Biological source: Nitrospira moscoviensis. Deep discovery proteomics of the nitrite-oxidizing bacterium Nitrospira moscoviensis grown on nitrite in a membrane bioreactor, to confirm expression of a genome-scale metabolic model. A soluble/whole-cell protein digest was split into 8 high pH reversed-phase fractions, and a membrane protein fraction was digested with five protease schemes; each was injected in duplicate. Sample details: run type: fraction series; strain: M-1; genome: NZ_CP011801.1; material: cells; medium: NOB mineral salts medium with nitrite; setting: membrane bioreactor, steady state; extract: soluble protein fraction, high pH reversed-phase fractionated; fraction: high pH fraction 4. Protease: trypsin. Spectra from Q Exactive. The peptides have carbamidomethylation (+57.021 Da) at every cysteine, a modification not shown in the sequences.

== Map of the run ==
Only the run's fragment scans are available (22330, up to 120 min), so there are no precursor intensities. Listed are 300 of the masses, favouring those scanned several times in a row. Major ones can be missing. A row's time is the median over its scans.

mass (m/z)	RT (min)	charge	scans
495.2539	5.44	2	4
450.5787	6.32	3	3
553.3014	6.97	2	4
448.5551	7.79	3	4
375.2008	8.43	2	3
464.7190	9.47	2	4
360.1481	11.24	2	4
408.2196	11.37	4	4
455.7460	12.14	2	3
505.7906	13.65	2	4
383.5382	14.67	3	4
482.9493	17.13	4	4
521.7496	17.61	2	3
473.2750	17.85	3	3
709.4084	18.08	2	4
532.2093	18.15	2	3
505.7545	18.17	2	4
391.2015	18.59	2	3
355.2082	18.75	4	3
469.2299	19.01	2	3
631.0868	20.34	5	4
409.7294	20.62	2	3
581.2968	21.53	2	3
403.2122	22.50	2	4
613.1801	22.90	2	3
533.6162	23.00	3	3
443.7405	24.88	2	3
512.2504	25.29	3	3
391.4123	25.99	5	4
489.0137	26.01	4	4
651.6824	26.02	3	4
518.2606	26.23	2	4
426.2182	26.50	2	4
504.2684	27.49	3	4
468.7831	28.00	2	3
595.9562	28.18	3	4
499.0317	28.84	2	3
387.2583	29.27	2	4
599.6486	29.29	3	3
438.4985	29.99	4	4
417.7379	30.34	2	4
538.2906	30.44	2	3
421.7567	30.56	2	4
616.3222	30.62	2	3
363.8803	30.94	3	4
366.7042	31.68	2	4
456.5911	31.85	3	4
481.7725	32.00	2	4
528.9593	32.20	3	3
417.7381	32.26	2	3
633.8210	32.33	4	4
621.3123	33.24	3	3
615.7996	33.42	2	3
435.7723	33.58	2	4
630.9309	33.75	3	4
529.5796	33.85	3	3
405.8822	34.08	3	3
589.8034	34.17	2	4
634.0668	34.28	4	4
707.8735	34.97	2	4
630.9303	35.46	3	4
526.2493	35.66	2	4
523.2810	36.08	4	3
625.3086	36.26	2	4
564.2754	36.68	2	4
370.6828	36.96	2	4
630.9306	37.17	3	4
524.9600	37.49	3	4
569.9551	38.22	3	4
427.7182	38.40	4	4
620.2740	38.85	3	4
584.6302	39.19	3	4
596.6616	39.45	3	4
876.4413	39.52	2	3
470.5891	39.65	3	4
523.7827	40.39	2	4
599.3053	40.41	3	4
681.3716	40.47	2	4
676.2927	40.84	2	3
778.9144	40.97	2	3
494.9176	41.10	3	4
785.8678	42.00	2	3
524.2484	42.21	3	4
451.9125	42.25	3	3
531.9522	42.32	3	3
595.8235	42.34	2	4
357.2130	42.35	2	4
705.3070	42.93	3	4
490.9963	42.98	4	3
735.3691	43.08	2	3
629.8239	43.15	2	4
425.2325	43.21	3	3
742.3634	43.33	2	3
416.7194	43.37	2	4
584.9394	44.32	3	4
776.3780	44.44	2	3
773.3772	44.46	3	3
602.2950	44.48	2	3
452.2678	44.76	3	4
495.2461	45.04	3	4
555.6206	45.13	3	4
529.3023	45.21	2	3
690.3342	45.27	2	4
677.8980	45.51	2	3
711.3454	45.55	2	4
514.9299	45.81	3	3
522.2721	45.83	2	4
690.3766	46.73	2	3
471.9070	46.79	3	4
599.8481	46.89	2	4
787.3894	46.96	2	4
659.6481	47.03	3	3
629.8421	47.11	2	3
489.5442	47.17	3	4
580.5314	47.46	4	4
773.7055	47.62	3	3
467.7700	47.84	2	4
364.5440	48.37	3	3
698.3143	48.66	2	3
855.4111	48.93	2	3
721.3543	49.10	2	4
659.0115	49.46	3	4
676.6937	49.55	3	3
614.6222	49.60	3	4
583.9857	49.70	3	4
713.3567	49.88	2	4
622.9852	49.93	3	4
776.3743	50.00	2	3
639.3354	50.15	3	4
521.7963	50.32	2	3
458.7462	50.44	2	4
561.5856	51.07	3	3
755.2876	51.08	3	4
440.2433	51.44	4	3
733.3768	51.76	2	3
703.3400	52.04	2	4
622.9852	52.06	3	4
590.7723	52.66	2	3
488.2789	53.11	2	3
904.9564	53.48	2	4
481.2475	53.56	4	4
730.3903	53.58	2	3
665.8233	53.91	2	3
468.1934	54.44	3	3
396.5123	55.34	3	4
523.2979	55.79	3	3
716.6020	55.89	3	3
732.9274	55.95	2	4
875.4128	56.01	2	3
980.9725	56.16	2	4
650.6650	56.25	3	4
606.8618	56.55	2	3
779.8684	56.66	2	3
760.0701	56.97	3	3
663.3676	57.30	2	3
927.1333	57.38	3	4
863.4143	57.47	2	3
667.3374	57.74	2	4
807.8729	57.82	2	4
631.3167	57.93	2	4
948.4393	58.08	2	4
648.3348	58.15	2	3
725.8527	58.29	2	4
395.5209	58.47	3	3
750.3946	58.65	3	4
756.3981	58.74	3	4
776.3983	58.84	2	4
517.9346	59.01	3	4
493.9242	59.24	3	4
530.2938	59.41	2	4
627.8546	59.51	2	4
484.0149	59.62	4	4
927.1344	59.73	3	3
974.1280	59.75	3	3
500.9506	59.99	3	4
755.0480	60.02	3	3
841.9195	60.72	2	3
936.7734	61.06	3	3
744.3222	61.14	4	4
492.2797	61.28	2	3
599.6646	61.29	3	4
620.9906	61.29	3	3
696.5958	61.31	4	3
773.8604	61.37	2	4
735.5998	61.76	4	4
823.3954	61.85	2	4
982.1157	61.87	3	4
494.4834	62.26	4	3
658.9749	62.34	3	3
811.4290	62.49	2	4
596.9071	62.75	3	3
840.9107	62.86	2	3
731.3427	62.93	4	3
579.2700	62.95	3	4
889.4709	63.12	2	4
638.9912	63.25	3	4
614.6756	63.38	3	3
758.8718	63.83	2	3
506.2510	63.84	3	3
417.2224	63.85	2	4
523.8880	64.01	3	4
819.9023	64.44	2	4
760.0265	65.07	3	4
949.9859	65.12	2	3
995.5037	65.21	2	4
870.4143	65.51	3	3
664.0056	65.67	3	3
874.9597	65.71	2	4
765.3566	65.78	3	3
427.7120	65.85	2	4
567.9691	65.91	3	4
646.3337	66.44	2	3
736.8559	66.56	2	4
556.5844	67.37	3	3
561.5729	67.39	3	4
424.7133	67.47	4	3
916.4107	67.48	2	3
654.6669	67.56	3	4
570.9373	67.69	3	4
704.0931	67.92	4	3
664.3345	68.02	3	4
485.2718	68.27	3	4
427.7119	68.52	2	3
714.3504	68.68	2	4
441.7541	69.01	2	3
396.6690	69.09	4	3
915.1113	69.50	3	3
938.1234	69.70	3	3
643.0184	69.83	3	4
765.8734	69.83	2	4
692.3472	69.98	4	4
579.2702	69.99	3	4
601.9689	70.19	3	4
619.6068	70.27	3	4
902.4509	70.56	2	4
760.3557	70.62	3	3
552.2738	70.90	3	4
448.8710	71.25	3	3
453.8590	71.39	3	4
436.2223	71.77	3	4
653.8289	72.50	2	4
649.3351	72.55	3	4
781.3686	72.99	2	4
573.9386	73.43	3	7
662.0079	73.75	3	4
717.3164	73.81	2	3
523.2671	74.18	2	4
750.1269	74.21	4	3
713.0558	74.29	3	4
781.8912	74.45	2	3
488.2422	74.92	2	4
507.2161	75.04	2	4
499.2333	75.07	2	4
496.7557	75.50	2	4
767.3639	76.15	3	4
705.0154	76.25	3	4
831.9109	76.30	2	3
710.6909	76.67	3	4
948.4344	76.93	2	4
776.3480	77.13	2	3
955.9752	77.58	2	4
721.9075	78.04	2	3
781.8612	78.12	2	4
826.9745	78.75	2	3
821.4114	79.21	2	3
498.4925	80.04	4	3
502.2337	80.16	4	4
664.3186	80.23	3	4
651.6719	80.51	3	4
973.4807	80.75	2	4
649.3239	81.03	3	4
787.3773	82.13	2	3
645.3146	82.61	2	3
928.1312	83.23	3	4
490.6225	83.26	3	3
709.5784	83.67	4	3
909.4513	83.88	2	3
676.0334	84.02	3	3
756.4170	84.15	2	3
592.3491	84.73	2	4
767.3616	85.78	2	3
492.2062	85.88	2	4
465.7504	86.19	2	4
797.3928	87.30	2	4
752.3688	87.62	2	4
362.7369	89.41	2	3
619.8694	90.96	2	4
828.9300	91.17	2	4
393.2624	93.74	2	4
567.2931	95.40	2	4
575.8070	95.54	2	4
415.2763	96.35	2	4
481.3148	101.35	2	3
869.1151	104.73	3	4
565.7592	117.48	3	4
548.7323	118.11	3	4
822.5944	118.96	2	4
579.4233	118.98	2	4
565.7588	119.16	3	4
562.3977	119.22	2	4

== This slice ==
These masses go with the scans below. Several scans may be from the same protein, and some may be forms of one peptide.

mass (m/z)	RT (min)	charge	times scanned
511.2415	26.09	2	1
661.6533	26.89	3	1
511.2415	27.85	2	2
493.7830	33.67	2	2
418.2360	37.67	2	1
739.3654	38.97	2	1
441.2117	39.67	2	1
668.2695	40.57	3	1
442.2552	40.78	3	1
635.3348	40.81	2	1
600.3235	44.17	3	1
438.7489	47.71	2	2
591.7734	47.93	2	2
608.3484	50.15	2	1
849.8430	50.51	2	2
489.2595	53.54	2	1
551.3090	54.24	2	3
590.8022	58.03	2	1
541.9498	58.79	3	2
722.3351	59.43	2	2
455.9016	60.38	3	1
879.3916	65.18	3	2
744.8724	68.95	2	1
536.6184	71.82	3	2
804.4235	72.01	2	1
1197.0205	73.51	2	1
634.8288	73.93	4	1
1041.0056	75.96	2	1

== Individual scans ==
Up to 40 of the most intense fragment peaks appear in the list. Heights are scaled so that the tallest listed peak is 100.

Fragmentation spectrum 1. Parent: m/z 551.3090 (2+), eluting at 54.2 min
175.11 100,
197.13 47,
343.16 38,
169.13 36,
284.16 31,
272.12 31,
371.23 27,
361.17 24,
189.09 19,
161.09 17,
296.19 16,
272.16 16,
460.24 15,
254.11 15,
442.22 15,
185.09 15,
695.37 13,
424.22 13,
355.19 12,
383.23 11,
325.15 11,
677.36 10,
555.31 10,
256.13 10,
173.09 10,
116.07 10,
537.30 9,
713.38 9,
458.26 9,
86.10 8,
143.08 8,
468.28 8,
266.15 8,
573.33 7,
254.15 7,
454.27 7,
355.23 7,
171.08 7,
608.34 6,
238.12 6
Top hit: STTAVLASPVVG (confidence 99%)
Peak annotations:
86.10 immonium L/I
161.09 a2
169.13 int PV-CO
171.08 b2-H2O
173.09 int TA
175.11 y2
185.09 int SP
189.09 b2
197.13 int PV
238.12 int ASP-H2O
254.15 int TAV-H2O
256.13 int ASP
266.15 int SPV-H2O
272.12 b3-H2O
272.16 int TAV
284.16 int SPV
296.19 int PVV
343.16 b4-H2O
355.19 int ASPV
355.23 int AVLA
361.17 b4
371.23 y4
383.23 int SPVV
442.22 b5-H2O
458.26 y5
460.24 b5
555.31 b6-H2O
573.33 b6
713.38 b8-H2O

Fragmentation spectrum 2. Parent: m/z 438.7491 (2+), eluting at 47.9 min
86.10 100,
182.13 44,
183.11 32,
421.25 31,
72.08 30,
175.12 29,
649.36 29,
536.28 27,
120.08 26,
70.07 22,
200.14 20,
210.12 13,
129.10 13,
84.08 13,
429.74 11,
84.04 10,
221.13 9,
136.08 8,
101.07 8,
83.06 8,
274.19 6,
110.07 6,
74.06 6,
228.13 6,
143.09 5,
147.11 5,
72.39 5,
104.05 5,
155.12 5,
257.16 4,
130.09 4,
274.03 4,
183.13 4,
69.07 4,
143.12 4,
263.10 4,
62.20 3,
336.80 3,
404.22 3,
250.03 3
Top hit: QVLDFVR (confidence 99%)
Peak annotations:
72.08 immonium V
84.04 immonium Q-NH3
86.10 immonium L/I
101.07 a1
120.08 immonium F
175.12 y1
200.14 a2
210.12 b2-H2O
228.13 b2
257.16 y2-NH3
263.10 int DF
274.19 y2
404.22 y3-NH3
421.25 y3
429.74 p-H2O++
536.28 y4
649.36 y5

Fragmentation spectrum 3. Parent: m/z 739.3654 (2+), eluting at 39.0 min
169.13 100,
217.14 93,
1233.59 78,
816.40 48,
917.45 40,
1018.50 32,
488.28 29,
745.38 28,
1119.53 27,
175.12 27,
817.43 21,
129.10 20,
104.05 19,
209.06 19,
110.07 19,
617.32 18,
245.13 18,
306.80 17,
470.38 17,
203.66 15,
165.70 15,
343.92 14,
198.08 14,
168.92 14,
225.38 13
Top hit: LMGGTTTAQEEIAR (confidence 90%)
Peak annotations:
104.05 immonium M
175.12 y1
217.14 a2
245.13 b2
488.28 y4
617.32 y5
745.38 y6
816.40 y7
917.45 y8
1018.50 y9
1233.59 y12

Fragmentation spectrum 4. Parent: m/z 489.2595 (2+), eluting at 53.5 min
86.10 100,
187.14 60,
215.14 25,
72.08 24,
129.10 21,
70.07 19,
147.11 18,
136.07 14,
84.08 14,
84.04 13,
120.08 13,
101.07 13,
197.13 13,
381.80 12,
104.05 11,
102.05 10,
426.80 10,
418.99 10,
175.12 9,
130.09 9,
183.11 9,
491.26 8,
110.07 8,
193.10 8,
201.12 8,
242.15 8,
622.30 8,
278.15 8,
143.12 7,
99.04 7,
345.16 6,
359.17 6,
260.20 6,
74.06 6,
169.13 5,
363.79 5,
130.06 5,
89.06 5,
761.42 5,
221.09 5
Top hit: ELLMNVMK (confidence 99%)
Peak annotations:
72.08 immonium V
84.04 immonium E-H2O
84.08 immonium K-NH3
86.10 immonium L/I
102.05 a1
104.05 immonium M
129.10 y1-H2O
130.09 y1-NH3
147.11 y1
215.14 a2
278.15 y2
345.16 int MNV
359.17 int LMN
491.26 y4
622.30 y5

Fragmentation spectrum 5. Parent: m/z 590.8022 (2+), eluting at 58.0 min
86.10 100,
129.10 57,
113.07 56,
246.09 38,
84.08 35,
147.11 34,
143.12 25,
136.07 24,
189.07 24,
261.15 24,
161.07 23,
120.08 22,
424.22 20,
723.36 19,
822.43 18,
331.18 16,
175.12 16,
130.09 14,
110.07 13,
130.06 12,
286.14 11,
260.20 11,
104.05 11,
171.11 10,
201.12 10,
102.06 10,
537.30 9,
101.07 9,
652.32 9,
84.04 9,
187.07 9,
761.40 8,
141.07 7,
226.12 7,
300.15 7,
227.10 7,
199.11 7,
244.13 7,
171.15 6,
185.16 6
Top hit: GMGLVADIYNK (confidence 99%)
Peak annotations:
84.08 immonium K-NH3
86.10 immonium L/I
104.05 immonium M
129.10 y1-H2O
130.09 y1-NH3
136.07 immonium Y
143.12 int GL-CO
147.11 y1
161.07 a2
171.11 int GL
187.07 int AD
189.07 b2
244.13 y2-NH3
246.09 b3
261.15 y2
286.14 int VAD
300.15 int ADI
424.22 y3
537.30 y4
652.32 y5
723.36 y6
822.43 y7

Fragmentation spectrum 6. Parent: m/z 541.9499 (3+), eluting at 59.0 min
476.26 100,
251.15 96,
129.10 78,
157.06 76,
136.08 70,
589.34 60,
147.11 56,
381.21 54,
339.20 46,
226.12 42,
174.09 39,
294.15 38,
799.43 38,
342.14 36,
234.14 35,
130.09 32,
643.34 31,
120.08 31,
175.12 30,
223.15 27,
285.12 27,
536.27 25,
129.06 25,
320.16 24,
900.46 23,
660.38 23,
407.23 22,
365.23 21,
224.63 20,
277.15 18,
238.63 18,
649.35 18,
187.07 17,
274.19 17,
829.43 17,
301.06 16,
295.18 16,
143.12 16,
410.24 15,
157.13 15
Top hit: HLPQLAADELELM[Oxidation]K (confidence 99%)
Peak annotations:
129.10 y1-H2O
130.09 y1-NH3
147.11 y1
223.15 a2
238.63 b4++
251.15 b2
294.15 y2
295.18 b5++
339.20 int LPQ
407.23 y3
410.24 int PQLA
476.26 b4
536.27 y4
589.34 b5
649.35 y5
660.38 b6
900.46 y8-CH4SO

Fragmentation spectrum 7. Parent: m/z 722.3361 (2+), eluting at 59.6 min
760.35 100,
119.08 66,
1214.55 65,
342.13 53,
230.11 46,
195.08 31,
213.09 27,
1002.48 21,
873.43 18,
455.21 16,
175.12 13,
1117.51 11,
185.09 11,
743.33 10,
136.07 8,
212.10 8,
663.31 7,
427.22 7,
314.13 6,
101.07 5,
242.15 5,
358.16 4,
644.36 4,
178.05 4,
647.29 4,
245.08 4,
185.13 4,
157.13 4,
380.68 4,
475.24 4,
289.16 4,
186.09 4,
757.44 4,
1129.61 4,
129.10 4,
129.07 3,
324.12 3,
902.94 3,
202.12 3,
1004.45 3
Top hit: TQPDELPGMWNR (confidence 99%)
Peak annotations:
101.07 immonium Q
175.12 y1
202.12 a2
212.10 b2-H2O
213.09 b2-NH3
230.11 b2
245.08 int DE
289.16 y2
324.12 int PDE-H2O
342.13 int PDE
358.16 int DEL
380.68 y6++
455.21 int PDEL
475.24 y3
743.33 y6-NH3
760.35 y6
873.43 y7
1002.48 y8
1117.51 y9
1214.55 y10

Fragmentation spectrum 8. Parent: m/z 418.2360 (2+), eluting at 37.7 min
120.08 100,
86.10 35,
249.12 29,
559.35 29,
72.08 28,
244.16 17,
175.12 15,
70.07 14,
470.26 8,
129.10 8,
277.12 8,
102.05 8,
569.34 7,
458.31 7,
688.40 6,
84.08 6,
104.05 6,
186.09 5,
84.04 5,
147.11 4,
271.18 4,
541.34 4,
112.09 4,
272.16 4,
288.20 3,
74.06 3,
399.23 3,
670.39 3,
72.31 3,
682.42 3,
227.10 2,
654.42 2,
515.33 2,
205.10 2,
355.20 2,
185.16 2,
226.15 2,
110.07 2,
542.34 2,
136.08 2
Top hit: FETGLIR (confidence 99%)
Peak annotations:
74.06 immonium T
84.04 immonium E-H2O
86.10 immonium L/I
102.05 immonium E
112.09 immonium R-NH3
120.08 immonium F
175.12 y1
249.12 a2
271.18 y2-NH3
272.16 int TGL
277.12 b2
288.20 y2
458.31 y4
541.34 y5-H2O
559.35 y5
670.39 y6-H2O
688.40 y6

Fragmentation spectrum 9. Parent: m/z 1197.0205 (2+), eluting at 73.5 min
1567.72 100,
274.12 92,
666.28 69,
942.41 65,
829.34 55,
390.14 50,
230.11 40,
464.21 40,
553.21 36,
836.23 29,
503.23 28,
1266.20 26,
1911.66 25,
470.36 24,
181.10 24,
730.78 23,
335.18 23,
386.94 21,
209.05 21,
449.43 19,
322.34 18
Top hit: LCTQYCPEANTILYSDEMGK (confidence 90%)
Peak annotations:
230.11 int TQ
274.12 b2
335.18 y3
390.14 int CTQ
464.21 y4
503.23 b4
553.21 int CTQY
666.28 b5
829.34 y7
942.41 y8
1567.72 y14

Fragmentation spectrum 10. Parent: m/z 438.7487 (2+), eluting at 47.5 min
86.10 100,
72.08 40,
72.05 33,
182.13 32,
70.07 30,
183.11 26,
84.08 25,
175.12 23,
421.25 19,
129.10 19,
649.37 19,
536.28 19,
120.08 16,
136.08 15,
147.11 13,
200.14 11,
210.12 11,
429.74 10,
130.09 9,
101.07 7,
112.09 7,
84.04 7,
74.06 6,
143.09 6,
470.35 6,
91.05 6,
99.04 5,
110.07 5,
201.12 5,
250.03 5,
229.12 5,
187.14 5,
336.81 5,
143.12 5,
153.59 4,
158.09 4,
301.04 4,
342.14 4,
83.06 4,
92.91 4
Same precursor as scan 2 and at about the same time. The peaks in common include scan 2's y1, y3, y4 and y5.
Top hit: QVLDFVR (confidence 98%)
Peak annotations:
72.08 immonium V
84.04 immonium Q-NH3
86.10 immonium L/I
101.07 a1
112.09 immonium R-NH3
120.08 immonium F
158.09 y1-NH3
175.12 y1
200.14 a2
201.12 int LD-CO
210.12 b2-H2O
229.12 int LD
421.25 y3
429.74 p-H2O++
536.28 y4
649.37 y5

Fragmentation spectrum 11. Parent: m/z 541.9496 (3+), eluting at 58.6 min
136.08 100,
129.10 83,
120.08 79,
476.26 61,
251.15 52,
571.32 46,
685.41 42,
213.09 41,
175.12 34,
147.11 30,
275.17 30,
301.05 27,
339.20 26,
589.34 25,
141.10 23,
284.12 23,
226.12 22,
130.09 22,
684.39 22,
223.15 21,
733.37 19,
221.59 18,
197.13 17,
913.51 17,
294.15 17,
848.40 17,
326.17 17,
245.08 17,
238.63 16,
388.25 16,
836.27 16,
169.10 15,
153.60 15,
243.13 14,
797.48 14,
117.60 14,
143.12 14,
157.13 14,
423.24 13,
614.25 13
The same precursor as scan 6 and at about the same time. Recurring here: that scan's b2, b4, b4++, b5, y1 and y2.
Top hit: HLPQLAADELELM[Oxidation]K (confidence 90%)
Peak annotations:
129.10 y1-H2O
130.09 y1-NH3
147.11 y1
223.15 a2
238.63 b4++
251.15 b2
294.15 y2
339.20 int LPQ
476.26 b4
589.34 b5

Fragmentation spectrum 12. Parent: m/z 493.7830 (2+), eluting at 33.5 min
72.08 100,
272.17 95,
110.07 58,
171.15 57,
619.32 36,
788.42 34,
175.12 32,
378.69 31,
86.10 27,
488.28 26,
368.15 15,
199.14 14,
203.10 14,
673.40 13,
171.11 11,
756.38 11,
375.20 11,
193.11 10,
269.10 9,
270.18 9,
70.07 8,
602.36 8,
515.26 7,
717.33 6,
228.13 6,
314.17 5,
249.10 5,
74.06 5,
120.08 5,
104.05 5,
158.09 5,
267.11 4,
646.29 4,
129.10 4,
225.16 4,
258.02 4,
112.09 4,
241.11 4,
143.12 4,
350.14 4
Top hit: VVDALSQVR (confidence 99%)
Peak annotations:
72.08 immonium V
86.10 immonium L/I
112.09 immonium R-NH3
158.09 y1-NH3
171.15 a2
175.12 y1
199.14 b2
228.13 int QV
314.17 b3
602.36 y5
673.40 y6
788.42 y7

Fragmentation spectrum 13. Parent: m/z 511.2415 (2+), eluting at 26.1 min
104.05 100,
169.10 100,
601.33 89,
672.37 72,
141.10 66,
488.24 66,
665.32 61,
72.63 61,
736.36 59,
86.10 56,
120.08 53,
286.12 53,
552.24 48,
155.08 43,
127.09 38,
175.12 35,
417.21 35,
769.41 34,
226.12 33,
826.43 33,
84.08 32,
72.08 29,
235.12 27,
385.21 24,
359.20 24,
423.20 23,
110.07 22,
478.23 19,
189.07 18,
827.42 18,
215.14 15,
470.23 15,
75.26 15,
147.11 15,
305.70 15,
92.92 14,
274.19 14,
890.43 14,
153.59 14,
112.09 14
Top hit: MGPALETM[Oxidation]R (confidence 99%)
Peak annotations:
86.10 immonium L/I
104.05 immonium M
112.09 immonium R-NH3
175.12 y1
189.07 b2
226.12 int GPA
286.12 b3
359.20 y3-CH4SO
385.21 y7-CH4SO++
417.21 y7++
423.20 y3
470.23 b5
488.24 y4-CH4SO
552.24 y4
601.33 y5-CH4SO
665.32 y5
672.37 y6-CH4SO
736.36 y6
890.43 y8

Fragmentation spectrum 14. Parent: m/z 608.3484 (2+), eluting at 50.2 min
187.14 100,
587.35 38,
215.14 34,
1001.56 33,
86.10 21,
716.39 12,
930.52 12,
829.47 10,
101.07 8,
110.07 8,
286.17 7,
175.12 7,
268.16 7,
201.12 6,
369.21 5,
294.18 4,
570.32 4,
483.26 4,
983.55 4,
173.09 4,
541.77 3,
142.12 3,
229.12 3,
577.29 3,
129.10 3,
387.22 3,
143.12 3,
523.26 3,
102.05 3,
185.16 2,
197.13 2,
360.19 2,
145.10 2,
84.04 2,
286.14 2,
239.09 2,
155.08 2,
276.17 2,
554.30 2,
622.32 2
Top hit: TIATLEPLTTR (confidence 99%)
Peak annotations:
84.04 immonium E-H2O
86.10 immonium L/I
102.05 immonium E
145.10 int AT-CO
155.08 int AT-H2O
173.09 int AT
175.12 y1
187.14 a2
197.13 b2-H2O
215.14 b2
268.16 b3-H2O
276.17 y2
286.17 b3
294.18 y5++
360.19 y3-NH3
369.21 b4-H2O
387.22 b4
570.32 y5-NH3
587.35 y5
716.39 y6
829.47 y7
930.52 y8
983.55 y9-H2O
1001.56 y9

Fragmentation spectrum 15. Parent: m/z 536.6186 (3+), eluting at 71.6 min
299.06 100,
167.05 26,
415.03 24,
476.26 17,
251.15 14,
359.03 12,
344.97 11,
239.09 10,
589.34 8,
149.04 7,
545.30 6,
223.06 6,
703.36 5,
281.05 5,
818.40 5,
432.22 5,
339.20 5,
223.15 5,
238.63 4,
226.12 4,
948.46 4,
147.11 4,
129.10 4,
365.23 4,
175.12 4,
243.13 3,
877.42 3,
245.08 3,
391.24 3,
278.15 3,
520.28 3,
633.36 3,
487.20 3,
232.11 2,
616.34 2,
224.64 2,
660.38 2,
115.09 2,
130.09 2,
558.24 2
Compared with scan 11, this peptide measures about 15.99 Da lighter. Recurring here: scan 11's b2, b4, b4++, b5 and y1. Moved by the same mass: scan 11's y2 to 278.15.
Top hit: HLPQLAADELELMK (confidence 99%)
Peak annotations:
129.10 y1-H2O
130.09 y1-NH3
147.11 y1
223.15 a2
238.63 b4++
251.15 b2
278.15 y2
339.20 int LPQ
391.24 y3
476.26 b4
487.20 int DELE
520.28 y4
589.34 b5
616.34 y5-NH3
633.36 y5
660.38 b6
877.42 y7
948.46 y8

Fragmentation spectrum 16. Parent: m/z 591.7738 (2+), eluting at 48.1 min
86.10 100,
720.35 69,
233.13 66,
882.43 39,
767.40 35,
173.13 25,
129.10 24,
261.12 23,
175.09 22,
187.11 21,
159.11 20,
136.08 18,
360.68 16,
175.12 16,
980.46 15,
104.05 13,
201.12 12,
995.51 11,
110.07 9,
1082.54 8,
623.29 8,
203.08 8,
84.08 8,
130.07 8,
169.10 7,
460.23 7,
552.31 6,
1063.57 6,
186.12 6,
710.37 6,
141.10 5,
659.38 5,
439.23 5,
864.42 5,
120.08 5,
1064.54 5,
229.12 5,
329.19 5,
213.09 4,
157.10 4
Top hit: MAPYPYMGPR (confidence 99%)
Peak annotations:
104.05 immonium M
136.08 immonium Y
175.09 a2
175.12 y1
203.08 b2
329.19 y3
360.68 y6++
460.23 y4
623.29 y5
720.35 y6
980.46 y8

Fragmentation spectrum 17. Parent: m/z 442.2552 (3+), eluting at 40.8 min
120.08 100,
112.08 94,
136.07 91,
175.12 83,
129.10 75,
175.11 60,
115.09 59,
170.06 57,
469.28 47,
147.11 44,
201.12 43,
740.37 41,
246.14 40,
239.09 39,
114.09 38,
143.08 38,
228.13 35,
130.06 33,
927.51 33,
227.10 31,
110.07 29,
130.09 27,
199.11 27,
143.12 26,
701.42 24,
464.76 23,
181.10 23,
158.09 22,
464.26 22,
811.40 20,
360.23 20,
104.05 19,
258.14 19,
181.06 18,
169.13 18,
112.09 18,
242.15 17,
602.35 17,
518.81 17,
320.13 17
Top hit: LNAVPEVLEGKR (confidence 99%)
Peak annotations:
112.09 immonium R-NH3
158.09 y1-NH3
175.12 y1
228.13 b2
360.23 y3
464.26 y8++
464.76 y8++ 13C
602.35 y5
701.42 y6
927.51 y8

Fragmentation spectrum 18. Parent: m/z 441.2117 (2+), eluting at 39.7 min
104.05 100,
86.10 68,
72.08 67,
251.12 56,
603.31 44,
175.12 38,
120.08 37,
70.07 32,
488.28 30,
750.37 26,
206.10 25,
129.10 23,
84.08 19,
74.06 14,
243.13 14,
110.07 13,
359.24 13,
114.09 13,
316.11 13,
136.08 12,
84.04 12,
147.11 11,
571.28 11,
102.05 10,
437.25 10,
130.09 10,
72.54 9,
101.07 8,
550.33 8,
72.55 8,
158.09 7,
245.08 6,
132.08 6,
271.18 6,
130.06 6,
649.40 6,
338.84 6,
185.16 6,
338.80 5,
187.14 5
Top hit: MFDEALR (confidence 99%)
Peak annotations:
84.04 immonium E-H2O
86.10 immonium L/I
102.05 immonium E
104.05 immonium M
120.08 immonium F
158.09 y1-NH3
175.12 y1
245.08 int DE
251.12 a2
271.18 y2-NH3
316.11 int DEA
359.24 y3
488.28 y4
603.31 y5
750.37 y6

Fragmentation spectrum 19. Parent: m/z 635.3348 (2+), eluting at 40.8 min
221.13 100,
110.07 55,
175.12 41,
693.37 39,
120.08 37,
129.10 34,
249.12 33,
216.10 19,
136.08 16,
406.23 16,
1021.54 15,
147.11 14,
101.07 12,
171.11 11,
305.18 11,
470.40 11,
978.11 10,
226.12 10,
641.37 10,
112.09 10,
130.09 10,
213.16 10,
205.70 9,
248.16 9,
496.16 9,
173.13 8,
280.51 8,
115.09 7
Top hit: TFTNISTVTGTK (confidence 99%)
Peak annotations:
120.08 immonium F
129.10 y1-H2O
130.09 y1-NH3
147.11 y1
216.10 int TN
221.13 a2
248.16 y2
249.12 b2
305.18 y3
406.23 y4
693.37 y7
1021.54 y10

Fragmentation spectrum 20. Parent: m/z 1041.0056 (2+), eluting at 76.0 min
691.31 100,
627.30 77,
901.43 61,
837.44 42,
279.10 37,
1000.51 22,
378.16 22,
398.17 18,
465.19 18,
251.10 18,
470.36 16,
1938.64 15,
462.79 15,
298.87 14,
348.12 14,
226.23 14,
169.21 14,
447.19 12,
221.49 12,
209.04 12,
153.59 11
Top hit: DYVSESTISVVPIPNDAM[Oxidation]K (confidence 90%)
Peak annotations:
251.10 a2
279.10 b2
378.16 b3
398.17 int PNDA
447.19 b4-H2O
465.19 b4
627.30 y6-CH4SO
691.31 y6
837.44 y8-CH4SO
901.43 y8
1000.51 y9

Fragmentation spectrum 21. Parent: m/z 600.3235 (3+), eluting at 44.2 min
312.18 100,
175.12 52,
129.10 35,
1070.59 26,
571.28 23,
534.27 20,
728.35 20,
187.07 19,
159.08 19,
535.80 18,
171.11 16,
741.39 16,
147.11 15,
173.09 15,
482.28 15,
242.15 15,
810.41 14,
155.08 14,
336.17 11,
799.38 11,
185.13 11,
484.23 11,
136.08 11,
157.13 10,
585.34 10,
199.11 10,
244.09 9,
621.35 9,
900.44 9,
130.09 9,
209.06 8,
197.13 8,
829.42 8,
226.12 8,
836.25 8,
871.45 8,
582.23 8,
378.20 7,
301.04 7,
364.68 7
Top hit: DAGTLTAVPQRPTLSGSK (confidence 90%)
Peak annotations:
129.10 y1-H2O
130.09 y1-NH3
147.11 y1
159.08 a2
187.07 b2
244.09 b3
378.20 y4
535.80 y10++
585.34 y11++
1070.59 y10
Probably co-isolated: RLGEDLGSATAGHMIDR, charge 3, m/z 600.30; its peaks: y1 175.12, y4 534.27, b5 571.28, y6 728.35, b7 741.39, y7 799.38

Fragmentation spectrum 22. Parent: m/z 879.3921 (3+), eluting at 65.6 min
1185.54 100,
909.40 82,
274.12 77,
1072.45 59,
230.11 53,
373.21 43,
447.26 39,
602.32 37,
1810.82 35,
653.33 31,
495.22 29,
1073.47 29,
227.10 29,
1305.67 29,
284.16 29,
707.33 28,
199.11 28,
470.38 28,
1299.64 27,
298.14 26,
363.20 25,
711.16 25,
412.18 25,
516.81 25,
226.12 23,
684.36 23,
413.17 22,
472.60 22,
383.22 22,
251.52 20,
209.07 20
Compared with scan 9, this peptide measures about 243.13 Da heavier. Shared peaks include that scan's b2. Shifted by that mass: that scan's y4 to 707.33 (y6 here), y7 to 1072.45 (y9 here), y8 to 1185.54 (y10 here), y14 to 1810.82 (y16 here).
Top hit: LCTQYCPEANTILYSDEMGKDK (confidence 90%)
Peak annotations:
199.11 int PE-CO
227.10 int PE
230.11 int TQ
274.12 b2
298.14 int PEA
373.21 y3-NH3
412.18 int PEAN
447.26 y4
707.33 y6
909.40 y8
1072.45 y9
1185.54 y10
1810.82 y16

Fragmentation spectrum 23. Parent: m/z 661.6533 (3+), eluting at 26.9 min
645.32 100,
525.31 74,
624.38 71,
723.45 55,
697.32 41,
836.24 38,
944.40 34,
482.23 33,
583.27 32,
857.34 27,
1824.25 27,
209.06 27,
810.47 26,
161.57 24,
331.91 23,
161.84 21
Top hit: TRPAVVVSNNSCNTYGSR via the M+1 peak (confidence 98%)
Peak annotations:
482.23 y4
525.31 b5
583.27 y5
624.38 b6
697.32 y6
723.45 b7
810.47 b8
857.34 y7
944.40 y8

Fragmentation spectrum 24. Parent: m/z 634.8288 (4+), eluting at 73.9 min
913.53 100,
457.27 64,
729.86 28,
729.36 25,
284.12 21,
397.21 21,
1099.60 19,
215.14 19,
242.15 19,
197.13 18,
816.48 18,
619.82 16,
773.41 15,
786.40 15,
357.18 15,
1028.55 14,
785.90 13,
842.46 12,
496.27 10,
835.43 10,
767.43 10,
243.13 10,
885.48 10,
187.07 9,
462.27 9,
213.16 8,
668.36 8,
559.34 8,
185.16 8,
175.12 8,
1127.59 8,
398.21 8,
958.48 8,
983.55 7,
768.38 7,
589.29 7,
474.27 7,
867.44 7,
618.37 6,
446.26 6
Top hit: EIEPGELVVISDQGLDSHRPFAK (confidence 90%)
Peak annotations:
215.14 a2
243.13 b2
284.12 int EPG
397.21 int IEPG
462.27 y4
496.27 int PGELV
618.37 y5
619.82 y11-NH3++
729.36 y13++
729.86 y13++ 13C
768.38 b7
785.90 y14++
786.40 y14++ 13C
835.43 y15++
842.46 y7
867.44 b8
1127.59 y10
Probably co-isolated: GIADPGSLLEAVK, charge 2, m/z 635.35; its peaks: b3 242.15, b4 357.18, y5 559.34, y8 816.48, y9 913.53, y10 1028.55, y11 1099.60

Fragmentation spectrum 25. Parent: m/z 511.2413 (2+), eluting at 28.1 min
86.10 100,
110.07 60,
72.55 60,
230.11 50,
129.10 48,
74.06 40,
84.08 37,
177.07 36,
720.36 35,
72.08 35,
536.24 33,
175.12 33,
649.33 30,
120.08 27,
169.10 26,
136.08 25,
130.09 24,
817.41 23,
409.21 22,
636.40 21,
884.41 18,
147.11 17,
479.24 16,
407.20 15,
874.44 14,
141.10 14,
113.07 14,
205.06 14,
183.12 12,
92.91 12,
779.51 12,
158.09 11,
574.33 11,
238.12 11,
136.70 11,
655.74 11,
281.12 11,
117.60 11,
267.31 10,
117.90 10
Top hit: M[Oxidation]GPALETMR (confidence 99%)
Peak annotations:
74.06 immonium T
86.10 immonium L/I
158.09 y1-NH3
175.12 y1
177.07 a2
205.06 b2
238.12 b3-CH4SO
407.20 y3
409.21 y7++
479.24 p-CH4SO++
536.24 y4
649.33 y5
720.36 y6
817.41 y7
874.44 y8

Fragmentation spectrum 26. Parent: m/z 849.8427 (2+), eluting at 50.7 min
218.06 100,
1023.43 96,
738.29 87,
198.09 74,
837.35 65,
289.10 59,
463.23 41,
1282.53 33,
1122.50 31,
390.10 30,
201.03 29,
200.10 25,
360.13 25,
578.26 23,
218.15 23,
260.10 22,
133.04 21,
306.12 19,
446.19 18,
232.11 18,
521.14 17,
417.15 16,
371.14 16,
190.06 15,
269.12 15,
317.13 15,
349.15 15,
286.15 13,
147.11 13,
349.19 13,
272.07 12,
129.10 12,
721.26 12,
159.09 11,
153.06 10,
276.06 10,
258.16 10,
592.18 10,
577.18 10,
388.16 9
Top hit: GCAQCVWVCDNMAK (confidence 99%)
Peak annotations:
129.10 y1-H2O
133.04 immonium C(cam)
147.11 y1
159.09 immonium W
190.06 a2
200.10 int AQ
218.06 b2
218.15 y2
232.11 int CV-CO
258.16 int VW-CO
260.10 int CV
276.06 int CD
286.15 int VW
289.10 b3
317.13 int NMA
349.19 y3
360.13 int CAQ
388.16 int QCV
390.10 int CDN
417.15 b4
446.19 int CVW
463.23 y4
521.14 int CDNM
577.18 b5
578.26 y5
721.26 y6-NH3
738.29 y6
837.35 y7
1023.43 y8
1122.50 y9
1282.53 y10

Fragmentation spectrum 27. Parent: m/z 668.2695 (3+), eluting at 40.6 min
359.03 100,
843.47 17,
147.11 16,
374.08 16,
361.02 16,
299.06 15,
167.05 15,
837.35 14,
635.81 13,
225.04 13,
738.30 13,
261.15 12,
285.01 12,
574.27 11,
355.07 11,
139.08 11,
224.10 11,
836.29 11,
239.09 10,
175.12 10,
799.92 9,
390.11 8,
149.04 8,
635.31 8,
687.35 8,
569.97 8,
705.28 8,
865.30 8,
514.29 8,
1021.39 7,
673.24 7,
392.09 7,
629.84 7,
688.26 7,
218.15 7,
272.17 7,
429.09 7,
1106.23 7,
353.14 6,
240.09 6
Top hit: CKGCAQCVWVCDNM[Oxidation]AK (confidence 80%); CKGCAQCVW[Oxidation]VCDNMAK (confidence 5%)
Localization is not certain.
Peak annotations, assuming the first:
147.11 y1
218.15 y2
353.14 b6++
705.28 b6
865.30 b7

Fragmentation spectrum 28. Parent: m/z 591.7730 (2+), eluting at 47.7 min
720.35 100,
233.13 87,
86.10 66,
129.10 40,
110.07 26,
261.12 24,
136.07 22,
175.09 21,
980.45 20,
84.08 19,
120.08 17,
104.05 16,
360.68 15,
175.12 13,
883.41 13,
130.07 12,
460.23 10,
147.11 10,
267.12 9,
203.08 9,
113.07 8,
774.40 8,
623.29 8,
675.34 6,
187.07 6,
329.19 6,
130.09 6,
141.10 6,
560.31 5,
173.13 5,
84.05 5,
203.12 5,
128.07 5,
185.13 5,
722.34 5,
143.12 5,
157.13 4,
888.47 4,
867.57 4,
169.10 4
Same precursor as scan 16 and at about the same time. The peaks in common include scan 16's b2, y1, y3, y4, y5, y6, y6++ and y8.
Top hit: MAPYPYMGPR (confidence 99%)
Peak annotations:
104.05 immonium M
136.07 immonium Y
175.09 a2
175.12 y1
203.08 b2
329.19 y3
360.68 y6++
460.23 y4
623.29 y5
720.35 y6
883.41 y7
980.45 y8

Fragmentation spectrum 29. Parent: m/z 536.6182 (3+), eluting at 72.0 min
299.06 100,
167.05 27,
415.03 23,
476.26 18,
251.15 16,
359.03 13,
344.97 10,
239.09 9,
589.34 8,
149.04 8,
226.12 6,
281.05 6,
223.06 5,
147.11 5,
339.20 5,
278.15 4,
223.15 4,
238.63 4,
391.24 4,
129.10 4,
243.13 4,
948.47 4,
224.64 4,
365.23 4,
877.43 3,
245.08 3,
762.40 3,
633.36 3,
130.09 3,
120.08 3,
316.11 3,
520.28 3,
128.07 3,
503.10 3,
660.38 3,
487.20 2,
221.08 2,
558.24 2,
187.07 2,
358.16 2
Same precursor as scan 15 and at about the same time. Recurring here: scan 15's b6, y1, y2, y3, y4, y5, y7 and y8.
Top hit: HLPQLAADELELMK (confidence 99%)
Peak annotations:
129.10 y1-H2O
130.09 y1-NH3
147.11 y1
223.15 a2
238.63 b4++
251.15 b2
278.15 y2
316.11 int ADE
339.20 int LPQ
358.16 int DEL
391.24 y3
476.26 b4
487.20 int DELE
520.28 y4
589.34 b5
633.36 y5
660.38 b6
762.40 y6
877.43 y7
948.47 y8

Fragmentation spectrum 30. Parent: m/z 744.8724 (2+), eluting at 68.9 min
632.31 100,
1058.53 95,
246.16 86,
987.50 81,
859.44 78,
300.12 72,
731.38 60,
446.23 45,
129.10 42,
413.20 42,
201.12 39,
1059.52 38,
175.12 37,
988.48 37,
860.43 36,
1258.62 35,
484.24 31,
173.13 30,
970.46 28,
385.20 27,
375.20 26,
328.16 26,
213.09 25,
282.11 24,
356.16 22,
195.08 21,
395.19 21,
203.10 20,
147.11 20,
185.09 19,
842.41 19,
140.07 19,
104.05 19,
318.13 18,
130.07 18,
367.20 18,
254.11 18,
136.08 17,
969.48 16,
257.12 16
Top hit: ETSLAQQVWAEAR (confidence 99%)
Peak annotations:
173.13 int SL-CO
175.12 y1
201.12 int SL
203.10 a2
213.09 b2-H2O
246.16 y2
257.12 int QQ
300.12 b3-H2O
318.13 b3
328.16 int AQQ
375.20 y3
413.20 b4-H2O
446.23 y4
484.24 b5-H2O
632.31 y5
731.38 y6
842.41 y7-NH3
859.44 y7
969.48 y8-H2O
987.50 y8
1058.53 y9

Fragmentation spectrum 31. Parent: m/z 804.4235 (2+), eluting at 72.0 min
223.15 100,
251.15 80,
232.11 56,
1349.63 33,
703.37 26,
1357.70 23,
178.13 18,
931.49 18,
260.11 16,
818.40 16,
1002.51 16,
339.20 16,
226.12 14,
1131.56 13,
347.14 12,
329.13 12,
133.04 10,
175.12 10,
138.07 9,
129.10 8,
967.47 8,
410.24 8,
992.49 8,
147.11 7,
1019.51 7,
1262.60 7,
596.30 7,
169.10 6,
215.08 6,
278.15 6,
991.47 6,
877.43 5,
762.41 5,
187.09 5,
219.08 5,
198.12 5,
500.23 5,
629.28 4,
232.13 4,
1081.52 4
The same neutral mass as scan 29, in a different charge state and at about the same time. The peaks in common include scan 29's b2, y1, y2, y6 and y7.
Top hit: HLPQLAADELELMK (confidence 90%)
Peak annotations:
129.10 y1-H2O
147.11 y1
223.15 a2
251.15 b2
278.15 y2
339.20 int LPQ
410.24 int PQLA
596.30 int PQLAAD
762.41 y6
877.43 y7
1019.51 y9
1357.70 y12
Probably co-isolated: CVSMEALDSALQER, charge 2, m/z 804.87; its peaks: y1 175.12, b2 260.11, b3 347.14, y6 703.37, y7 818.40, y8 931.49, y9 1002.51, y10 1131.56, y11 1262.60, y12 1349.63

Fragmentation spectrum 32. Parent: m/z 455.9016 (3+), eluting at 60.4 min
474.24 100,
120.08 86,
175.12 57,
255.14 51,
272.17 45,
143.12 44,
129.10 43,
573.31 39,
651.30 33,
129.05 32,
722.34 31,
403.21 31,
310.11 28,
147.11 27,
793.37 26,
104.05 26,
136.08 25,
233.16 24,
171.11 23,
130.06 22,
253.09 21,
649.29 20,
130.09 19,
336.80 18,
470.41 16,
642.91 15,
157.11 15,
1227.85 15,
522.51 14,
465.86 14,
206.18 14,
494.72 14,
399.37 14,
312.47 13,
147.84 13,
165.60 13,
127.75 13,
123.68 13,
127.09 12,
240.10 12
Top hit: DHGLLDAAVAMPR (confidence 99%)
Peak annotations:
104.05 immonium M
143.12 int GL-CO
157.11 y1-H2O
171.11 int GL
175.12 y1
253.09 b2
255.14 y2-NH3
272.17 y2
310.11 b3
403.21 y3
474.24 y4
573.31 y5
651.30 b6
722.34 b7
793.37 b8

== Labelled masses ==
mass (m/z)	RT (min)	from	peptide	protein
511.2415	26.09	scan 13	MGPALETM[Oxidation]R	mdmC
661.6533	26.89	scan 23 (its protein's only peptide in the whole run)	TRPAVVVSNNSCNTYGSR via the M+1 peak	mRNA interferase (A0A0K2GGD1) (rests on one peptide)
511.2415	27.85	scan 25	M[Oxidation]GPALETMR	mdmC
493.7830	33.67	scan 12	VVDALSQVR	purF
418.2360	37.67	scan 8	FETGLIR	purF
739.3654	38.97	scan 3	LMGGTTTAQEEIAR	OmpA-like domain-containing protein (A0A0K2GD97)
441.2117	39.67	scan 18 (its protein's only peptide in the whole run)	MFDEALR	Putative Heat shock protein Hsp20 (A0A0K2G7W0) (rests on one peptide)
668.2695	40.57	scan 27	CKGCAQCVWVCDNM[Oxidation]AK (site uncertain)	forE
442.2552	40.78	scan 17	LNAVPEVLEGKR	purF
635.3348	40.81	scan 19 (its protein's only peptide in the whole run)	TFTNISTVTGTK	Uncharacterized protein (A0A0K2GC11) (rests on one peptide)
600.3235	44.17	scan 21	DAGTLTAVPQRPTLSGSK	Oxygen sensor histidine kinase NreB (A0A0K2GDD9)
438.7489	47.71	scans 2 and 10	QVLDFVR	atoC
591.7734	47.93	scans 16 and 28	MAPYPYMGPR	Putative Outer membrane lipoprotein Slp (A0A0K2G8S3)
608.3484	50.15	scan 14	TIATLEPLTTR	Metal-dependent carboxypeptidase (A0A0K2G9S9)
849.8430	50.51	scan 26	GCAQCVWVCDNMAK	forE
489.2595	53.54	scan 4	ELLMNVMK	Oxygen sensor histidine kinase NreB (A0A0K2GDD9)
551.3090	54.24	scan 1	STTAVLASPVVG	forE
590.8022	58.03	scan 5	GMGLVADIYNK	purF
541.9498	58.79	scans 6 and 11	HLPQLAADELELM[Oxidation]K	Putative Cytochrome c (A0A0K2G829)
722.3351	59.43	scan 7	TQPDELPGMWNR	Metal-dependent carboxypeptidase (A0A0K2G9S9)
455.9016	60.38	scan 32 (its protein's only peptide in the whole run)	DHGLLDAAVAMPR	Putative death-on-curing family protein (A0A0K2G8P7) (rests on one peptide)
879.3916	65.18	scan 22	LCTQYCPEANTILYSDEMGKDK	forE
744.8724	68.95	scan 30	ETSLAQQVWAEAR	Metal-dependent carboxypeptidase (A0A0K2G9S9)
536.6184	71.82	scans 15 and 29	HLPQLAADELELMK	Putative Cytochrome c (A0A0K2G829)
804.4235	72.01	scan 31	HLPQLAADELELMK	Putative Cytochrome c (A0A0K2G829)
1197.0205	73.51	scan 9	LCTQYCPEANTILYSDEMGK	forE
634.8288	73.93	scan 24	EIEPGELVVISDQGLDSHRPFAK	purF
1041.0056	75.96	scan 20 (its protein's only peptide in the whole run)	DYVSESTISVVPIPNDAM[Oxidation]K	rny (rests on one peptide)

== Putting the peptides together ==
- Scans 1, 9, 22, 26 and 27: 5 peptides of 2-oxoglutarate:ferredoxin oxidoreductase, epsilon subunit (forE, A0A0K2G817). These scans cover residues 19-40, 54-69 and 96-107 of its 107 residues.
- Scans 4 and 21: 2 peptides of Oxygen sensor histidine kinase NreB (NITMOv2_2552, A0A0K2GDD9). These scans cover residues 403-410 and 507-524 of its 665 residues.
- Scans 5, 8, 12, 17 and 24: 5 peptides of Amidophosphoribosyltransferase (purF, A0A0K2GAX0). These scans cover residues 62-72, 162-170, 223-245, 315-321 and 345-356 of its 476 residues.
- Scans 7, 14 and 30: 3 peptides of Metal-dependent carboxypeptidase (NITMOv2_0918, A0A0K2G9S9). These scans cover residues 3-13, 118-130 and 384-395 of its 510 residues.